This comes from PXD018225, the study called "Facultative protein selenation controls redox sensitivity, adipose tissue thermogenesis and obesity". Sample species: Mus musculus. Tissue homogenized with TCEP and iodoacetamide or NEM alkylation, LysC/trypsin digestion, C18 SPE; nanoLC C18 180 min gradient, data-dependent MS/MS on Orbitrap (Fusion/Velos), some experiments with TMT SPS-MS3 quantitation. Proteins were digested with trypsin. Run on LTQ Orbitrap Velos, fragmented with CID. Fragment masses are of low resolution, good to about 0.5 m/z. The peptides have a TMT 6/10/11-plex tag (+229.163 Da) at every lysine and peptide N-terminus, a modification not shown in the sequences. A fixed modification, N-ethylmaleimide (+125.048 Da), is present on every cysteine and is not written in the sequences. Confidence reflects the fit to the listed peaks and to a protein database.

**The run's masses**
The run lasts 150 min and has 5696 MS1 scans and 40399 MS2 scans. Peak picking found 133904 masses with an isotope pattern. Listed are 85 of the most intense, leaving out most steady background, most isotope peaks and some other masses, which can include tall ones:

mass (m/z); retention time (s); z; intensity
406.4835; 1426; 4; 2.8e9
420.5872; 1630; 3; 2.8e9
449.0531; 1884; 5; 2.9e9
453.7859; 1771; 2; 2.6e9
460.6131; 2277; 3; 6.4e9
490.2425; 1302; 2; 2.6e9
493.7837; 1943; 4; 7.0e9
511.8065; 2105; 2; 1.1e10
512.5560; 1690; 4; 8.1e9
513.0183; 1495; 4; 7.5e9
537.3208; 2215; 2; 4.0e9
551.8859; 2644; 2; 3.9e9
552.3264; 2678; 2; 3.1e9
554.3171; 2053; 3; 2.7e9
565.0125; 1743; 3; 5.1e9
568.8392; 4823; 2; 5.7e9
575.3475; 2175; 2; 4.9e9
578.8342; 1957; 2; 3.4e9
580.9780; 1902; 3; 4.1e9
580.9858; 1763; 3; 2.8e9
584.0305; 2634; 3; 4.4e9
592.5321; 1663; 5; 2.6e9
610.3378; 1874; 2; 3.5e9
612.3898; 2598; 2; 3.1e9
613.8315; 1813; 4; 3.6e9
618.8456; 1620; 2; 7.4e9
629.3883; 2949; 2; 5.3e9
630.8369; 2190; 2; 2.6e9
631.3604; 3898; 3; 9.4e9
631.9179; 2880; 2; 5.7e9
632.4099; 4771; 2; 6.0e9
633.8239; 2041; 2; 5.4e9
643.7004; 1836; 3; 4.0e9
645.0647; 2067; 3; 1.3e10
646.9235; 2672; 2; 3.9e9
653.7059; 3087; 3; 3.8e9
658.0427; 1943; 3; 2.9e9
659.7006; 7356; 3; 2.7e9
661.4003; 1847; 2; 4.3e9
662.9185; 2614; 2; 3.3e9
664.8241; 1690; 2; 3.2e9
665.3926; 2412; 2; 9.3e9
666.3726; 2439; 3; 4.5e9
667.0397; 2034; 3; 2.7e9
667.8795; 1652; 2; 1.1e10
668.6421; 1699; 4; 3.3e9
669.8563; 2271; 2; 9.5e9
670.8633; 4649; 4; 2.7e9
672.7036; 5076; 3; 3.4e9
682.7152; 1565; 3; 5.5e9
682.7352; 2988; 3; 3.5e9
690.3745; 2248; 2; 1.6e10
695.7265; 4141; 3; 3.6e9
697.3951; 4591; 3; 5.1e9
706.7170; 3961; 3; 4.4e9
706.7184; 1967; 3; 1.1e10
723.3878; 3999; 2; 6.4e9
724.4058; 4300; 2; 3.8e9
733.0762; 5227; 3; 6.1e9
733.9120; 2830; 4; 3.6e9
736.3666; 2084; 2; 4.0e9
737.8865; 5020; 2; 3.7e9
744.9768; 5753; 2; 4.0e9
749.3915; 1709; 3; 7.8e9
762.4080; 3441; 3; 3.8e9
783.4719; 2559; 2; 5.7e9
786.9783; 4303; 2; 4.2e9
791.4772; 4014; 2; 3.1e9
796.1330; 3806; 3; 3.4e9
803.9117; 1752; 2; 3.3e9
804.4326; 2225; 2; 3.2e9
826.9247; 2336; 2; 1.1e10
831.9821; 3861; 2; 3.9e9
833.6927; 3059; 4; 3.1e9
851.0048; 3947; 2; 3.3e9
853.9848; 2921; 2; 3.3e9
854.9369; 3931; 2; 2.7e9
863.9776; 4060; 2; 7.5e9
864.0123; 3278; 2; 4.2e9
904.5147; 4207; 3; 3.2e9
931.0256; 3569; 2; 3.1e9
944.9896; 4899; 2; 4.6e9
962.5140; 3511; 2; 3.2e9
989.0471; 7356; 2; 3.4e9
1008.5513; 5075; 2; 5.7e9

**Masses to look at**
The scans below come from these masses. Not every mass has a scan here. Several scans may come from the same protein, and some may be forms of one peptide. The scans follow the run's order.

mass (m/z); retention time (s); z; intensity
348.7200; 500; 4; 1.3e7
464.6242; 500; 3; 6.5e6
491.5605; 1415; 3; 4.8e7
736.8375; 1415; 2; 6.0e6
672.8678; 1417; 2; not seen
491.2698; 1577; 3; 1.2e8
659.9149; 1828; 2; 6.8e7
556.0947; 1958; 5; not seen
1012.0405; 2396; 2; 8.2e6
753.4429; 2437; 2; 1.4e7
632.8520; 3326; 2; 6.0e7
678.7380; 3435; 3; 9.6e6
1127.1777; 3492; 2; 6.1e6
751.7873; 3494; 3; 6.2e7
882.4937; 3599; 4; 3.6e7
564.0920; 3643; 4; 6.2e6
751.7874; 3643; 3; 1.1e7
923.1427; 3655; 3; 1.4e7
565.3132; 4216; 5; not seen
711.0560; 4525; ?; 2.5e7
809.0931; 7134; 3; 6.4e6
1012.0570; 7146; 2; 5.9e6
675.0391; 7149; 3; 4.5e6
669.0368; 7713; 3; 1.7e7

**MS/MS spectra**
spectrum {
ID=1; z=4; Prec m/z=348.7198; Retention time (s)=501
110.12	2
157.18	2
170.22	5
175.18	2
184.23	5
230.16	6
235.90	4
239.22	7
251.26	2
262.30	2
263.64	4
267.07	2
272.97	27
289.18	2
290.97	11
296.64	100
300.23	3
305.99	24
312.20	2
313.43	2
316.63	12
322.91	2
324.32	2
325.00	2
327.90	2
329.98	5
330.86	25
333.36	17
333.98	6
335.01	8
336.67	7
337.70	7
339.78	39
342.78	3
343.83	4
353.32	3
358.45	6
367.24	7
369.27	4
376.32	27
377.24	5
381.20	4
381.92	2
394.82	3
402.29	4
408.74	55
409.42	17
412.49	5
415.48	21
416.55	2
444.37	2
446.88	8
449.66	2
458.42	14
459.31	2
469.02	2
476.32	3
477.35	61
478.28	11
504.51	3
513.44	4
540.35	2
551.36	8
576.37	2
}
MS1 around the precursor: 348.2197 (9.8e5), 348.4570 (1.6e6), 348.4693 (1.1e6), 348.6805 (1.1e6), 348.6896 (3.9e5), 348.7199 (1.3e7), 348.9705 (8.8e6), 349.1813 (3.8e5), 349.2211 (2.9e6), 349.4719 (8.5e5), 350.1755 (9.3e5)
Fragment ions: y2 at 477.35 | b5^2 at 408.74 | b7^3 at 339.78 | b5^3 at 272.97 | y1 at 376.32 | b6^3 at 305.99 | b6^2 at 458.42 | y2 iso1 at 478.28 | b3 at 551.36 | b1 at 367.24 | y1 iso1 at 377.24 | H immonium at 110.12 | y3 at 576.37
Top candidate: HAIHQVTK
Est. probability: 98%
Also possible: nothing close
From: Aspartate aminotransferase, mitochondrial (Got2, P05202)

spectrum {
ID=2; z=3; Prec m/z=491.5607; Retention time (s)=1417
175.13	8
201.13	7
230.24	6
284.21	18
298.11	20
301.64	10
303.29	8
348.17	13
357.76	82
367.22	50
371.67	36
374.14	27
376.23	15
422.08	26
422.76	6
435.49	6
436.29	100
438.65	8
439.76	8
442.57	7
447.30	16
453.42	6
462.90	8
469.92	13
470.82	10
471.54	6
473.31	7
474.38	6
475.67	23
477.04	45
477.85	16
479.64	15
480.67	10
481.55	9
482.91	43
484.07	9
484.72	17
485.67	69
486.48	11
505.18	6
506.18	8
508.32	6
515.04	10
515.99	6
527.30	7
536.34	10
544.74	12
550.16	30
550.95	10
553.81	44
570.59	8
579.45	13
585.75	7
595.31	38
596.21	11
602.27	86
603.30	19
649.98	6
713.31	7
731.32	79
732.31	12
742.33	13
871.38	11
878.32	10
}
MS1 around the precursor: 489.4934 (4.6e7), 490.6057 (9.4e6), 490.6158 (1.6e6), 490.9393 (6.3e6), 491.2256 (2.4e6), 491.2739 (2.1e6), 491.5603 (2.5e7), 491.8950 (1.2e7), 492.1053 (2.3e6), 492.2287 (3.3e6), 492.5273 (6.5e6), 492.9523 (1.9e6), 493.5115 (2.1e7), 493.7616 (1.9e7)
Fragment ions: b4^2 at 436.29 | y4 at 602.27 | y5 at 731.32 | prec-H2O^3 at 485.67 | b1 at 367.22 | y7^2 at 553.81 | b2 at 595.31 | b3^2 at 371.67 | b5^2 at 550.16 | y3 at 374.14 | b2^2 at 298.11 | y4 iso1 at 603.30 | b3 at 742.33 | y5 iso1 at 732.31 | b2 iso1 at 596.21 | b4 at 871.38 | y6 at 878.32 | y4^2 at 301.64 | y1 at 175.13 | y2 at 303.29 | b6^2 at 585.75 | y5-H2O at 713.31 | b7^2 at 649.98
Top candidate: HCFECAQR
Est. probability: 99%
Also possible: nothing close
From: Arf-GAP domain and FG repeat-containing protein 2 (Agfg2, Q80WC7)

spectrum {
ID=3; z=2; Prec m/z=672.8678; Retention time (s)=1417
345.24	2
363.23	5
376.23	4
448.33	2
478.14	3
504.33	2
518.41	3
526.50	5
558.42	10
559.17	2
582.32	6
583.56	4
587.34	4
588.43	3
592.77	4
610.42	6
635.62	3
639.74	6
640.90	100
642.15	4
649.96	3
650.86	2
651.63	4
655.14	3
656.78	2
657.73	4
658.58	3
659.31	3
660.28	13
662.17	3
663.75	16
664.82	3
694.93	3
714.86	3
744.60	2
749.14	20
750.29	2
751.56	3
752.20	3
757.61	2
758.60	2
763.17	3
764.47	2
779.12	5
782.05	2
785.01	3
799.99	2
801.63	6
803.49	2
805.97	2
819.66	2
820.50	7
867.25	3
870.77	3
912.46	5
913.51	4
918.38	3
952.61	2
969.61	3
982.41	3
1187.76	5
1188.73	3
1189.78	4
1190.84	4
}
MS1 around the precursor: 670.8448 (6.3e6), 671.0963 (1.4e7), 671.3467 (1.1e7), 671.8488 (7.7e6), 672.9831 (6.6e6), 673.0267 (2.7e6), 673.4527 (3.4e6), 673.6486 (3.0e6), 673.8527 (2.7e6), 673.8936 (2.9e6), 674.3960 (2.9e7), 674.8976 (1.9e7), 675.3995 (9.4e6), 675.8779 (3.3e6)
Fragment ions: no ion series assigned
Top candidate: unidentified

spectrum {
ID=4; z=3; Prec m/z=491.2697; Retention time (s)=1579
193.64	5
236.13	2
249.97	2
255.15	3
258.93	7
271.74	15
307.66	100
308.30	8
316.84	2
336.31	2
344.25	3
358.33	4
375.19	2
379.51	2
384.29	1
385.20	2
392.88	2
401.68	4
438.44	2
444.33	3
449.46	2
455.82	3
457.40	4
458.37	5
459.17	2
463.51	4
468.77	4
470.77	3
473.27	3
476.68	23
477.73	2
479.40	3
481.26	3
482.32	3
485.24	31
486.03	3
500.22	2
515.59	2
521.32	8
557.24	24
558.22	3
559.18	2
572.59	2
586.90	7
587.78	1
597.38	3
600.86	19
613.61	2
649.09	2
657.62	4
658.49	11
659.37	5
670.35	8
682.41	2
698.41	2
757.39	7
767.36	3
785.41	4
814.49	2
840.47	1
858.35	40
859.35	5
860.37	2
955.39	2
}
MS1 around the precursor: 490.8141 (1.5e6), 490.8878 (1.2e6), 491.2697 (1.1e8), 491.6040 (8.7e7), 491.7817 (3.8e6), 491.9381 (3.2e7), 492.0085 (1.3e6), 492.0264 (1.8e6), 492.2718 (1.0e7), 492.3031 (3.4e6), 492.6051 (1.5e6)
Fragment ions: b3^2 at 307.66 | y7 at 858.35 | prec-H2O^3 at 485.24 | y4 at 557.24 | b8^2 at 600.86 | y5 at 670.35 | y6 at 757.39 | y7 iso1 at 859.35 | b6^2 at 458.37 | b1^2 at 193.64 | b5-NH3 at 785.41 | y2-NH3 at 255.15 | b3-NH3 at 597.38 | y4 iso1 at 558.22 | b4-NH3 at 698.41 | y3 at 500.22
Top candidate: RLDTSLGCPR
Est. probability: 99%
Also possible: nothing close
From: Methionine-R-sulfoxide reductase B2, mitochondrial (Msrb2, Q78J03)

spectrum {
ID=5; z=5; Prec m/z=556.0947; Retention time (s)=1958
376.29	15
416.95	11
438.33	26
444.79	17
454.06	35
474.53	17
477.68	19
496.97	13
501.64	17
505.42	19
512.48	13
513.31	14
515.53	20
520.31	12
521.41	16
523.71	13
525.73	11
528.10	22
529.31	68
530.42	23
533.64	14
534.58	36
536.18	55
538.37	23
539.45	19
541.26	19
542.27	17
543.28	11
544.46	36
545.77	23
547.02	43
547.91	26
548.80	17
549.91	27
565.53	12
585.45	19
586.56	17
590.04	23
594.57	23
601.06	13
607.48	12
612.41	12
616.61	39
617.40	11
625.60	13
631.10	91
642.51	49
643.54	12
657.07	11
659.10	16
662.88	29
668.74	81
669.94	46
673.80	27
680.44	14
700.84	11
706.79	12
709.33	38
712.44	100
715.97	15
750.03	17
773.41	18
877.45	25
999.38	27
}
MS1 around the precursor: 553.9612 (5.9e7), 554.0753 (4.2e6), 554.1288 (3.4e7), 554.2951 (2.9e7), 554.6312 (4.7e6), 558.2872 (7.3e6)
Fragment ions: y15^3 at 712.44 | y13^3 at 631.10 | y14^3 at 668.74 | b3 at 529.31 | b4 at 642.51 | b9^2 at 616.61 | y9^2 at 709.33 | b10^3 at 454.06 | y12^2 at 877.45 | b3 iso1 at 530.42 | b5 or y10^2 at 773.41 | b11^2 at 715.97 | b10^2 at 680.44 | b7^2 at 512.48 | b4 iso1 at 643.54
Top candidate: VAELMLHHAQANECKDVER
Est. probability: 98%
Also possible: nothing close
From: AarF domain containing kinase 2 (Adck2, A0A0R4J1X6)

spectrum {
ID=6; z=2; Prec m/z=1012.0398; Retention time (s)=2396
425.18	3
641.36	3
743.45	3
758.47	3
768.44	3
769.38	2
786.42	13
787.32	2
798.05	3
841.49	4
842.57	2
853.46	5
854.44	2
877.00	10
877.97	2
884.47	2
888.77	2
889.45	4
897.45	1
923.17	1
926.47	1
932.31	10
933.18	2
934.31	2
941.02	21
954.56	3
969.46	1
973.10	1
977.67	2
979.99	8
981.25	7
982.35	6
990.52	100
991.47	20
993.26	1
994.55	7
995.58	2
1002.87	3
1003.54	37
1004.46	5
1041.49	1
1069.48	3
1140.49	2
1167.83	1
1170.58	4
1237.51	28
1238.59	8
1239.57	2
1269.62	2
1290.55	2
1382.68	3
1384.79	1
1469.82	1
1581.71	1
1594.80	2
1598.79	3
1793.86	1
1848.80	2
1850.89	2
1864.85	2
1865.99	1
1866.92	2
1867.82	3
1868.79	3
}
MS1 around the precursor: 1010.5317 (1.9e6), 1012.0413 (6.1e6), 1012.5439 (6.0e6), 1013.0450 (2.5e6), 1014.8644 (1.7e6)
Fragment ions: y5 at 853.46 | b8 at 1170.58 | y11^2 at 798.05 | b7 at 1069.48 | y6 at 954.56 | y9 at 1269.62 | b12 at 1848.80 | y11 at 1594.80 | y5 iso1 at 854.44
Top candidate: AQPCEVSTYAKSR
Est. probability: 85%
Also possible: nothing close
From: Diacylglycerol kinase alpha (Dgka, O88673)

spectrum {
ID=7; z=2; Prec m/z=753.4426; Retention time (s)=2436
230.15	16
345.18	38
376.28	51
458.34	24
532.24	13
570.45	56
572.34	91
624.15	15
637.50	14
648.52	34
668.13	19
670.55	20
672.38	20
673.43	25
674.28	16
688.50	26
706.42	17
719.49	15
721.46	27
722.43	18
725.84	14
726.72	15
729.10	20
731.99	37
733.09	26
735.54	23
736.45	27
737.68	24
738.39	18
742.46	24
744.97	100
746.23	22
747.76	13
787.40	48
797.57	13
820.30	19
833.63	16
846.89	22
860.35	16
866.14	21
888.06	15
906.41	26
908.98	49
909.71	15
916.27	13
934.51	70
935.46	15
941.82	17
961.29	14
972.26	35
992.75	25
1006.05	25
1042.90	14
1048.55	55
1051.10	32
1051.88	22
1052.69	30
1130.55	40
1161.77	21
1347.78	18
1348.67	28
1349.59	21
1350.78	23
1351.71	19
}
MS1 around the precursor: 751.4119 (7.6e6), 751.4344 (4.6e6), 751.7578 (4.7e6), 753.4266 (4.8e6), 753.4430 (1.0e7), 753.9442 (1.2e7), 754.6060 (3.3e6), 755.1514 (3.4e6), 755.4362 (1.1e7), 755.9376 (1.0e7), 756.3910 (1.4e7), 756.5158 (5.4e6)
Fragment ions: y3 at 572.34 | b6 at 934.51 | y7 at 1048.55 | y1 at 376.28 | b5 at 787.40 | b8 at 1130.55 | b1 at 345.18 | b4 at 673.43 | b2 or y2-NH3 at 458.34 | y8 at 1161.77 | y5 at 833.63 | y4 at 719.49 | b6 iso1 at 935.46
Top candidate: DISQNFPVK
Est. probability: 99%
Also possible: nothing close
From: UDP-glucose:glycoprotein glucosyltransferase 1 (Uggt2, E9Q4X2)

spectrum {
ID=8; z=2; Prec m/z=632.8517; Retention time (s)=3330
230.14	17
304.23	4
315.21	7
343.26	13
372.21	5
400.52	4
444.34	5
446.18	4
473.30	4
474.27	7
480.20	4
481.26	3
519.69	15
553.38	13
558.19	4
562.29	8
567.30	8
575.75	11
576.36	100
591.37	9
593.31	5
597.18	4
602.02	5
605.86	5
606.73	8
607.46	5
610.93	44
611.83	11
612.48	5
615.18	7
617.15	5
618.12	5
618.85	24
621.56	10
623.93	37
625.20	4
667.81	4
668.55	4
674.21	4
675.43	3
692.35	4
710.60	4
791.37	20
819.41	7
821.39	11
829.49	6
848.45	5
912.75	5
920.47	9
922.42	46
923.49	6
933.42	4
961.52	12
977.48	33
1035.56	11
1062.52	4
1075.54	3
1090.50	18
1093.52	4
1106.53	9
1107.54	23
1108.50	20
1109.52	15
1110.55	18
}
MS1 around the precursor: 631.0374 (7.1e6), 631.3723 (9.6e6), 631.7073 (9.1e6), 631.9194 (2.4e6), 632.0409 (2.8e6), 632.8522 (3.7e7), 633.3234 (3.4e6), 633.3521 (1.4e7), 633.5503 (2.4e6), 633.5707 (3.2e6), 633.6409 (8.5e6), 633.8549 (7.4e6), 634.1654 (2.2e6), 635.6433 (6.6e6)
Fragment ions: y7 at 922.42 | prec-H2O^2 at 623.93 | b6 at 977.48 | b7 at 1090.50 | b1 at 343.26 | y6 at 821.39 | b3 at 591.37 | b5 at 920.47 | b4 at 819.41 | a1 at 315.21 | y7 iso1 at 923.49 | b2 at 444.34 | y4 at 446.18
Top candidate: ITFCTGIR
Est. probability: 99%
Also possible: nothing close
From: 26S proteasome non-ATPase regulatory subunit 4 (Psmd4, O35226)

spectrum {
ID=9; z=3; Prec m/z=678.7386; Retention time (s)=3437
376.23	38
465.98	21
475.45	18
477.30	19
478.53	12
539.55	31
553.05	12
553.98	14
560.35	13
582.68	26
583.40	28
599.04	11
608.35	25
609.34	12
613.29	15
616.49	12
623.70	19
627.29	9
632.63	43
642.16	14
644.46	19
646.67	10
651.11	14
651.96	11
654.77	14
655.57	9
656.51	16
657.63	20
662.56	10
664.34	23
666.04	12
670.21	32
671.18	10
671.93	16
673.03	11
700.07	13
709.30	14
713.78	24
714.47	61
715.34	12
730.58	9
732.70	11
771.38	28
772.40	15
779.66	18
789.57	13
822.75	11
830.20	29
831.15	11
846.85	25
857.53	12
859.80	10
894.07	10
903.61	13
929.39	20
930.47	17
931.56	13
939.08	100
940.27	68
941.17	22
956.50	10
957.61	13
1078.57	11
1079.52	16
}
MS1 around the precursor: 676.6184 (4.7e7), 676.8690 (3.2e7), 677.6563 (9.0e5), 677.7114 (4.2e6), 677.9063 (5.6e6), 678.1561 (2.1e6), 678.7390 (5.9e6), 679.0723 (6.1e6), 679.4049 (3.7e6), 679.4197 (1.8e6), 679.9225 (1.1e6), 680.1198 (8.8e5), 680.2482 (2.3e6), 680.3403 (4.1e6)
Fragment ions: b7^2 at 632.63 | y1 at 376.23 | b5^2 at 539.55 | b10^2 at 830.20 | y4 at 771.38 | y3 at 608.35 | b4^2 at 465.98 | y2 at 477.30 | b9^2 at 779.66 | y4 iso1 at 772.40 | y3 iso1 at 609.34 | y7^2 at 553.05
Top candidate: LTKEFSVYMTK
Est. probability: 99%
Also possible: nothing close
From: Aspartate aminotransferase, mitochondrial (Got2, P05202)

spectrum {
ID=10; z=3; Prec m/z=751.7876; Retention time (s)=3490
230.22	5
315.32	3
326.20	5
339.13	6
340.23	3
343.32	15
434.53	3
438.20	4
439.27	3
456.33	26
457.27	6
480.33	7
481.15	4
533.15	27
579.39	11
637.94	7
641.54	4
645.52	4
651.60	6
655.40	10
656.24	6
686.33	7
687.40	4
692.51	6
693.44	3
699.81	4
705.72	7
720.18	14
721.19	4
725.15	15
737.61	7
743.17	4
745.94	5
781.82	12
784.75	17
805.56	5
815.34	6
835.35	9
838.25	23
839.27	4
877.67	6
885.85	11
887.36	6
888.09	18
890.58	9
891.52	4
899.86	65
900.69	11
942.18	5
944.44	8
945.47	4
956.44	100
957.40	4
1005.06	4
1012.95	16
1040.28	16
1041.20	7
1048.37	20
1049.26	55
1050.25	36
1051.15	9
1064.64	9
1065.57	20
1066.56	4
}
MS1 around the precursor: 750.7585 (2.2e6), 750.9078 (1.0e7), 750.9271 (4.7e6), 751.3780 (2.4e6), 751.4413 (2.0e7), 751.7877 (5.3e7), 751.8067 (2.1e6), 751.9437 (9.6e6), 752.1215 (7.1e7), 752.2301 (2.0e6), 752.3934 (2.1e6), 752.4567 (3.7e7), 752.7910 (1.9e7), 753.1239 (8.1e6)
Fragment ions: y14^2 or b12^2 at 956.44 | b11^2 at 899.86 | y4 at 456.33 | y12^2 at 838.25 | b9^2 at 784.75 | b14^2 at 1040.28 | y10^2 at 725.15 | y3 or b1 at 343.32 | b8^2 at 720.18 | y11^2 at 781.82 | b3 at 579.39 | b7^2 at 655.40 | b10^2 at 835.35 | b11-H2O^2 at 890.58 | y8 at 944.44 | y6 at 686.33 | b2 at 480.33 | y4 iso1 at 457.27 | y7 at 815.34 | y9^2 at 651.60 | b4 at 692.51 | y3-NH3 at 326.20 | b5 at 805.56 | y8 iso1 at 945.47 | y6 iso1 at 687.40 | b4 iso1 at 693.44 | a1 at 315.32
Top candidate: LHVLLFKEETEIPAR
Est. probability: 99%
Also possible: nothing close
From: Caveolae-associated protein 3 (Cavin3, Q91VJ2)

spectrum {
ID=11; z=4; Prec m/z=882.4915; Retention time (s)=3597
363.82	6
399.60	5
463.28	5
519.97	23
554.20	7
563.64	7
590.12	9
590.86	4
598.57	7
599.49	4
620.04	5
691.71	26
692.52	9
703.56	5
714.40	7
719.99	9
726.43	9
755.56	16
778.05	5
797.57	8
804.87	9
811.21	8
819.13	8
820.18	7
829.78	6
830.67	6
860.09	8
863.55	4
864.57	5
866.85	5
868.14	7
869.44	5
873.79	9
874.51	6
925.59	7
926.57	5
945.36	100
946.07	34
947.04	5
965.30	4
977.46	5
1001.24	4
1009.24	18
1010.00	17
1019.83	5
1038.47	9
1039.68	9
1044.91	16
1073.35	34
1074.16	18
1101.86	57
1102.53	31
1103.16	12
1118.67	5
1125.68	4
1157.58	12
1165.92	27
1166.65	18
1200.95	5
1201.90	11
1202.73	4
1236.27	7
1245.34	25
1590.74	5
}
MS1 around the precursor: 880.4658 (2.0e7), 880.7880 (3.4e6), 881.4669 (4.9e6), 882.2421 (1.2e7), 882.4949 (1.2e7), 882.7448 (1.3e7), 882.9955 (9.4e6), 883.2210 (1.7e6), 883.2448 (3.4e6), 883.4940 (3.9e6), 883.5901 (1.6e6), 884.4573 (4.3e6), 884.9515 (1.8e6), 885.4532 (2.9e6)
Fragment ions: y18^2 at 945.36 | y22^2 at 1101.86 | y21^2 at 1073.35 | y23^2 at 1165.92 | y25^2 at 1245.34 | b8^2 at 519.97 | y20^2 at 1044.91 | b14^2 at 755.56 | y23-NH3^2 or y23-H2O^2 at 1157.58 | y24^2 at 1201.90 | b13^2 at 719.99 | b8 at 1038.47 | b5 at 726.43 | b6 at 797.57 | b7 at 925.59 | b4 at 598.57 | y25-H2O^2 at 1236.27 | y25^3 at 830.67 | y13^2 at 703.56 | y8-H2O at 869.44 | b7 iso1 at 926.57 | b9 at 1125.68
Top candidate: ILAAQAQLSAQGGAQ[+0.9840]PSVEAPAPPRPTATQLTR
Est. probability: 15%
Also possible: ILAAQAQLSAQGGAQPSVEAPAPPRPTATQLTR via the M+1 peak (prob. 15%); ILAAQAQLSAQGGAQPSVEAPAPPRPTATQ[+0.9840]LTR (prob. 5%)
From: Mitochondrial glutamate carrier 1 (Slc25a22, Q9D6M3), if the peptide is right

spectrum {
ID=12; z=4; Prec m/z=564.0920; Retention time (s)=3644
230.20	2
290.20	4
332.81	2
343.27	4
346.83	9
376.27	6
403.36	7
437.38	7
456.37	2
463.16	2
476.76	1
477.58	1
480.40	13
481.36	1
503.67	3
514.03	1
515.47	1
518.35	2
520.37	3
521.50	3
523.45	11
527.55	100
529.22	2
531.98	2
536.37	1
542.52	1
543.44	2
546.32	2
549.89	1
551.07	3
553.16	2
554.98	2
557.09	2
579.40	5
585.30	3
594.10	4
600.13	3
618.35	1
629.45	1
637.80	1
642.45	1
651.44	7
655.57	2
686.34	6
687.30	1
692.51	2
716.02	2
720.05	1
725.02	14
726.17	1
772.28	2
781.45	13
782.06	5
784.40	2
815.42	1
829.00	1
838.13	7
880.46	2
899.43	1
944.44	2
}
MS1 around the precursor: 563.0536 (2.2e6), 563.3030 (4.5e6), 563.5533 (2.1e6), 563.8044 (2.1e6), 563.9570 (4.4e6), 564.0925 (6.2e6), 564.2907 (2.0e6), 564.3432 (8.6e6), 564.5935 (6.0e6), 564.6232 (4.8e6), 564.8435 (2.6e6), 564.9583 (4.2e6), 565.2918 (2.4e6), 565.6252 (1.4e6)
Same neutral mass as scan 10, at another charge, but 3 min later. The peaks in common include scan 10's b4, y4, y6, y8, y9^2, y10^2, y11^2 and y12^2.
Fragment ions: y10^2 at 725.02 | y11^2 at 781.45 | b2 at 480.40 | b9^3 at 523.45 | b4^2 at 346.83 | b5^2 at 403.36 | y12^2 at 838.13 | y9^2 at 651.44 | y6 at 686.34 | b3 at 579.40 | b3^2 at 290.20 | y5 at 585.30 | b4 at 692.51 | y4 at 456.37 | y8 at 944.44 | b2 iso1 at 481.36 | y6 iso1 at 687.30
Top candidate: LHVLLFKEETEIPAR
Est. probability: 99%
Also possible: nothing close
From: Caveolae-associated protein 3 (Cavin3, Q91VJ2)

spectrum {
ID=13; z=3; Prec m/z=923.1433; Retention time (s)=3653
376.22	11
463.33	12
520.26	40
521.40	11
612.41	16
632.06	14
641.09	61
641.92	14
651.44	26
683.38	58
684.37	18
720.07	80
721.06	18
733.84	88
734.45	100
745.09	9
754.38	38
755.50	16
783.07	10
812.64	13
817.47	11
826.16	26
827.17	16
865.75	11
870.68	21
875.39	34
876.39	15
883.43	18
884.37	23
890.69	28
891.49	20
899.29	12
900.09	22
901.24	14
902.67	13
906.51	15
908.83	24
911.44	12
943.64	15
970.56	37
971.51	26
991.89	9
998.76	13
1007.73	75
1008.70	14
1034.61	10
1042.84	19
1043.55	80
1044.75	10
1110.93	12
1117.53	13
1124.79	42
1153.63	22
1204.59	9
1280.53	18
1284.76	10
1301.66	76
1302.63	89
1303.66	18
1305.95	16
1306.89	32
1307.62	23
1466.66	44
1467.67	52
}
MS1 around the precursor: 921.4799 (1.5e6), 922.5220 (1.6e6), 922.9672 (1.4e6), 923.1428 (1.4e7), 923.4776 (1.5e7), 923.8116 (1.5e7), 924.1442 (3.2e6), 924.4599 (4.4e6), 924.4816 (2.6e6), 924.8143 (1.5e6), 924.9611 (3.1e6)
Fragment ions: b8^2 at 733.84 | y10 at 1301.66 | b13^2 at 1007.73 | b7^2 at 641.09 | y4 at 683.38 | b8 at 1466.66 | b15^2 at 1124.79 | y3 at 520.26 | y5 at 754.38 | y7 at 970.56 | b10^2 at 826.16 | y10^2 at 651.44 | y7 iso1 at 971.51 | b14^2 at 1042.84 | b7 at 1280.53 | y6 at 883.43 | y4 iso1 at 684.37 | b6^2 at 612.41 | y5 iso1 at 755.50 | y8 at 1117.53 | y2 at 463.33 | b11^2 at 899.29 | y1 at 376.22 | y3 iso1 at 521.40 | y9 at 1204.59
Top candidate: KYCSGTGWPSFSEAYGSK
Est. probability: 99%
Also possible: nothing close
From: Methionine-R-sulfoxide reductase B2, mitochondrial (Msrb2, Q78J03)

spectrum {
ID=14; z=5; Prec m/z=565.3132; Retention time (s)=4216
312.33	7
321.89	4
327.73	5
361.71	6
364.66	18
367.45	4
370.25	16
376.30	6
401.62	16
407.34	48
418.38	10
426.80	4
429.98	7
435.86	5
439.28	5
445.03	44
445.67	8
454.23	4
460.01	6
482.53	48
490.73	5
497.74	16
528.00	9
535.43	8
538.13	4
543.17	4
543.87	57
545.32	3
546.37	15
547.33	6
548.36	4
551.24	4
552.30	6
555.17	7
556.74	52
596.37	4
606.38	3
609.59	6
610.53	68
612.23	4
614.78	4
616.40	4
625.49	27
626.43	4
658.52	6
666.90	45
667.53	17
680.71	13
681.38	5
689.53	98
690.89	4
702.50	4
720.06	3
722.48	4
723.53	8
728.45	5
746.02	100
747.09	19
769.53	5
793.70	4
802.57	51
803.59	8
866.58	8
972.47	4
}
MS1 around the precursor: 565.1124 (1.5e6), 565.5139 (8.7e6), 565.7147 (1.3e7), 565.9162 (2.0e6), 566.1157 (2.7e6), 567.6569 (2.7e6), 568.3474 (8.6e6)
Fragment ions: y12^2 at 746.02 | y11^2 at 689.53 | b8^2 at 610.53 | y13^2 at 802.57 | b6^2 at 482.53 | b9^2 at 666.90 | y10^2 at 625.49 | y12^3 at 497.74 | b7^2 or y4-H2O at 546.37 | b5^2 at 418.38 | y13^3 at 535.43 | b10^2 at 723.53 | y14^2 at 866.58 | y2 at 312.33 | b4 at 722.48
Top candidate: HLEILQQQLLQEQAMLLHDHR
Est. probability: 99%
Also possible: nothing close
From: Mitogen-activated protein kinase kinase kinase kinase 4 (Map4k4, P97820)

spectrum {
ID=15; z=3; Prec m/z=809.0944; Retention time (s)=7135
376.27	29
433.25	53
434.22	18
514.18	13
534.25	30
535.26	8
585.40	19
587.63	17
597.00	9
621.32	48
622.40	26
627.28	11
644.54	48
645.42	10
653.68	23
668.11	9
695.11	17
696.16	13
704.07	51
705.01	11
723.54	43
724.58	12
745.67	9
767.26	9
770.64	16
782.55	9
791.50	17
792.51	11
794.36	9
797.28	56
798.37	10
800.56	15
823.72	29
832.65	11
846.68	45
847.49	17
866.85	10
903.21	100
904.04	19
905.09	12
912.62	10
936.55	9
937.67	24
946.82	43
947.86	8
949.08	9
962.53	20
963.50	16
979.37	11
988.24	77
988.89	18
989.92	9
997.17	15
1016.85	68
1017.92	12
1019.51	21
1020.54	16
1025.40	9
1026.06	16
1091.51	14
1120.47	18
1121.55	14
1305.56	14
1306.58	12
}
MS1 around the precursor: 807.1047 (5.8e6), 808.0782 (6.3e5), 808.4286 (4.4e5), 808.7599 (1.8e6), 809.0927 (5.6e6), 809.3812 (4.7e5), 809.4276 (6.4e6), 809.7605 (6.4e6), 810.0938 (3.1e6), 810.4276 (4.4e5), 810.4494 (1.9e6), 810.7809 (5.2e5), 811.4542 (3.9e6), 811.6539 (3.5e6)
Fragment ions: b14^2 at 903.21 | b16-H2O^2 at 988.24 | y2 at 433.25 | b11^2 at 704.07 | b10-H2O^2 at 644.54 | y4 at 621.32 | b13^2 at 846.68 | b12-H2O^2 or y11-H2O^2 at 723.54 | b15^2 at 946.82 | y3 at 534.25 | y1 at 376.27 | y7 at 1019.51 | y6 at 962.53 | y2 iso1 at 434.22 | y8 at 1120.47 | y7 iso1 at 1020.54 | b16^2 at 997.17 | b8 at 1091.51 | y8 iso1 at 1121.55 | b10 at 1305.56 | b10 iso1 at 1306.58 | y10^2 at 668.11 | b9^2 at 597.00 | b17^2 at 1025.40 | y3 iso1 at 535.26
Top candidate: MVNSGMLETITGCISTGK
Est. probability: 90%
Also possible: nothing close
From: Serine/threonine-protein kinase RIO3 (Riok3, Q9DBU3)

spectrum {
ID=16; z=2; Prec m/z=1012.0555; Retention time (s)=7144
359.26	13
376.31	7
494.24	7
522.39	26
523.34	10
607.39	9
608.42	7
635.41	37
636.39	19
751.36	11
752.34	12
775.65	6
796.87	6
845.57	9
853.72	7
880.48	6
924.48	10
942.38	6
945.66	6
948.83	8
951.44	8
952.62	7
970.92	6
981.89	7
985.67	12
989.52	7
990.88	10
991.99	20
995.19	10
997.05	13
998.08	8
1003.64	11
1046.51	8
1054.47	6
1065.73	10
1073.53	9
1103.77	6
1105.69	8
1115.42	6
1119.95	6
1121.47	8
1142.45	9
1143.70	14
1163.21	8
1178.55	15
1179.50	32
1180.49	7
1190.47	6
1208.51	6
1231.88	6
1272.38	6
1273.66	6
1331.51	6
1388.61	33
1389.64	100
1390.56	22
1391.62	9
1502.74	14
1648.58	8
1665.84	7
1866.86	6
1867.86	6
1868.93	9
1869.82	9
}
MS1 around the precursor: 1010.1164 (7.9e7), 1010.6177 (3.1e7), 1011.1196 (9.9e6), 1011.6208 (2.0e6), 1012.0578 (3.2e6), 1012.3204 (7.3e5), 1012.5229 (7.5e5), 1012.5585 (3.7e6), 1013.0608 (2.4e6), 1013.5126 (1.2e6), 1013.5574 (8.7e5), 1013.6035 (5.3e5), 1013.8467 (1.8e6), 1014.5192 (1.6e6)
Fragment ions: b3 at 635.41 | y10 at 1388.61 | b2 at 522.39 | b3 iso1 at 636.39 | y8 at 1178.55 | b9 at 1143.70 | b1 at 359.26 | y3 at 751.36 | b2 iso1 at 523.34 | b5 at 845.57 | a3 at 607.39 | y6-H2O at 1046.51 | y7 at 1121.47 | y5 at 951.44 | y1 at 376.31 | a2 at 494.24 | y4 at 880.48 | y7-H2O at 1103.77 | b8-H2O at 1054.47 | y9-H2O at 1273.66
Top candidate: EYLPIGGLAEFCK
Est. probability: 99%
Also possible: nothing close
From: Aspartate aminotransferase, mitochondrial (Got2, P05202)

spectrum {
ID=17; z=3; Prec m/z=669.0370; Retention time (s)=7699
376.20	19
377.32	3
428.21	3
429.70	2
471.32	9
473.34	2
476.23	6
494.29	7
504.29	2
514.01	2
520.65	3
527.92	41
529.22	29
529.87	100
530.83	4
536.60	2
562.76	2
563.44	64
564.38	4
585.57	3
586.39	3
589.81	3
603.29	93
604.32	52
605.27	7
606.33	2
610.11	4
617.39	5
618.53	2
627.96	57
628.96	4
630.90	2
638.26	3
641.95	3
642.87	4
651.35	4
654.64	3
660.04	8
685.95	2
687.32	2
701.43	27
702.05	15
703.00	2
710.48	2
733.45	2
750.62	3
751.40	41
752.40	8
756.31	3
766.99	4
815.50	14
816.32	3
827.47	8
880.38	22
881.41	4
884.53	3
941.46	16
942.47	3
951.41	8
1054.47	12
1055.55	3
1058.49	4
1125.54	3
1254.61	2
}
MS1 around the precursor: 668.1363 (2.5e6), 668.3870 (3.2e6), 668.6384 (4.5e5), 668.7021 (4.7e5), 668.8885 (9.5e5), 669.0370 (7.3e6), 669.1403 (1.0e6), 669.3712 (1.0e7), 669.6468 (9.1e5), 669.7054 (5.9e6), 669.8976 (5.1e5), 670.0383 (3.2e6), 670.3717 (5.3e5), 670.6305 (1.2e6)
Against scan 16, the neutral mass is about 18.01 Da lighter. The peaks in common include scan 16's y1, y3, y4 and y5. Shifted by that mass: that scan's b2 to 504.29, b3 to 617.39, b5 to 827.47, b9 to 1125.54.
Fragment ions: b9^2 at 563.44 | b10^2 at 627.96 | y2 at 604.32 | y3 at 751.40 | b8^2 at 527.92 | b11^2 at 701.43 | y4 at 880.38 | y1 at 376.20 | b7 at 941.46 | b12^2 at 815.50 | b8 at 1054.47 | b7^2 at 471.32 | b5 at 827.47 | y3 iso1 at 752.40 | y5 at 951.41 | y2 iso1 at 605.27 | b3 at 617.39 | y4 iso1 at 881.41 | b9 at 1125.54 | y8^2 at 589.81 | b7 iso1 at 942.47 | b6 at 884.53 | b8 iso1 at 1055.55 | y1 iso1 at 377.32 | b10 at 1254.61 | b3 iso1 at 618.53 | b2 at 504.29
Top candidate: E[-18.0106]YLPIGGLAEFCK
Est. probability: 85%
Also possible: nothing close
From: Aspartate aminotransferase, mitochondrial (Got2, P05202)

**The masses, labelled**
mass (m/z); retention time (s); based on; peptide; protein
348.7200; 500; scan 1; HAIHQVTK; Got2
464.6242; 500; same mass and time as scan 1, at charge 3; HAIHQVTK; Got2
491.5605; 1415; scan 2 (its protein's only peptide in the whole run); HCFECAQR; Agfg2 (rests on one peptide)
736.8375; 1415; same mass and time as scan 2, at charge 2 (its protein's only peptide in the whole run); HCFECAQR; Agfg2 (rests on one peptide)
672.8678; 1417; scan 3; no label; -
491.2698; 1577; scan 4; RLDTSLGCPR; Msrb2
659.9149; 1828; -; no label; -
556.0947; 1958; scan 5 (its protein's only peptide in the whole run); VAELMLHHAQANECKDVER; Adck2 (rests on one peptide)
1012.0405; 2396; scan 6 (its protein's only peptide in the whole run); AQPCEVSTYAKSR; Dgka (rests on one peptide)
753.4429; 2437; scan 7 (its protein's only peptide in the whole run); DISQNFPVK; Uggt2 (rests on one peptide)
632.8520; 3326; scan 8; ITFCTGIR; Psmd4
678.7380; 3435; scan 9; LTKEFSVYMTK; Got2
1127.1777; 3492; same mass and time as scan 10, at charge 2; LHVLLFKEETEIPAR; Cavin3
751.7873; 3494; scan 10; LHVLLFKEETEIPAR; Cavin3
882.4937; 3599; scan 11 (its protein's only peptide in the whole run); ILAAQAQLSAQGGAQ[+0.9840]PSVEAPAPPRPTATQLTR (only a guess); Slc25a22, if the peptide is right (rests on one peptide)
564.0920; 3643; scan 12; LHVLLFKEETEIPAR; Cavin3
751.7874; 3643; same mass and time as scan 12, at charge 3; LHVLLFKEETEIPAR; Cavin3
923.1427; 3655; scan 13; KYCSGTGWPSFSEAYGSK; Msrb2
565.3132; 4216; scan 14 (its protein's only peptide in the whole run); HLEILQQQLLQEQAMLLHDHR; Map4k4 (rests on one peptide)
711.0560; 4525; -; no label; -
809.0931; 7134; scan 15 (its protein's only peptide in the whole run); MVNSGMLETITGCISTGK; Riok3 (rests on one peptide)
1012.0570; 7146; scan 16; EYLPIGGLAEFCK; Got2
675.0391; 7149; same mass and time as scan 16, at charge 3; EYLPIGGLAEFCK; Got2
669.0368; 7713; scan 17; E[-18.0106]YLPIGGLAEFCK; Got2

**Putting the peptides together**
- Scans 1, 9, 16 and 17: 3 peptides of Aspartate aminotransferase, mitochondrial (Got2, P05202). These scans cover residues 95-107, 394-404 and 423-430 of its 430 residues.
- Scans 4 and 13: 2 peptides of Methionine-R-sulfoxide reductase B2, mitochondrial (Msrb2, Q78J03). These scans cover residues 96-113 and 125-134 of its 175 residues.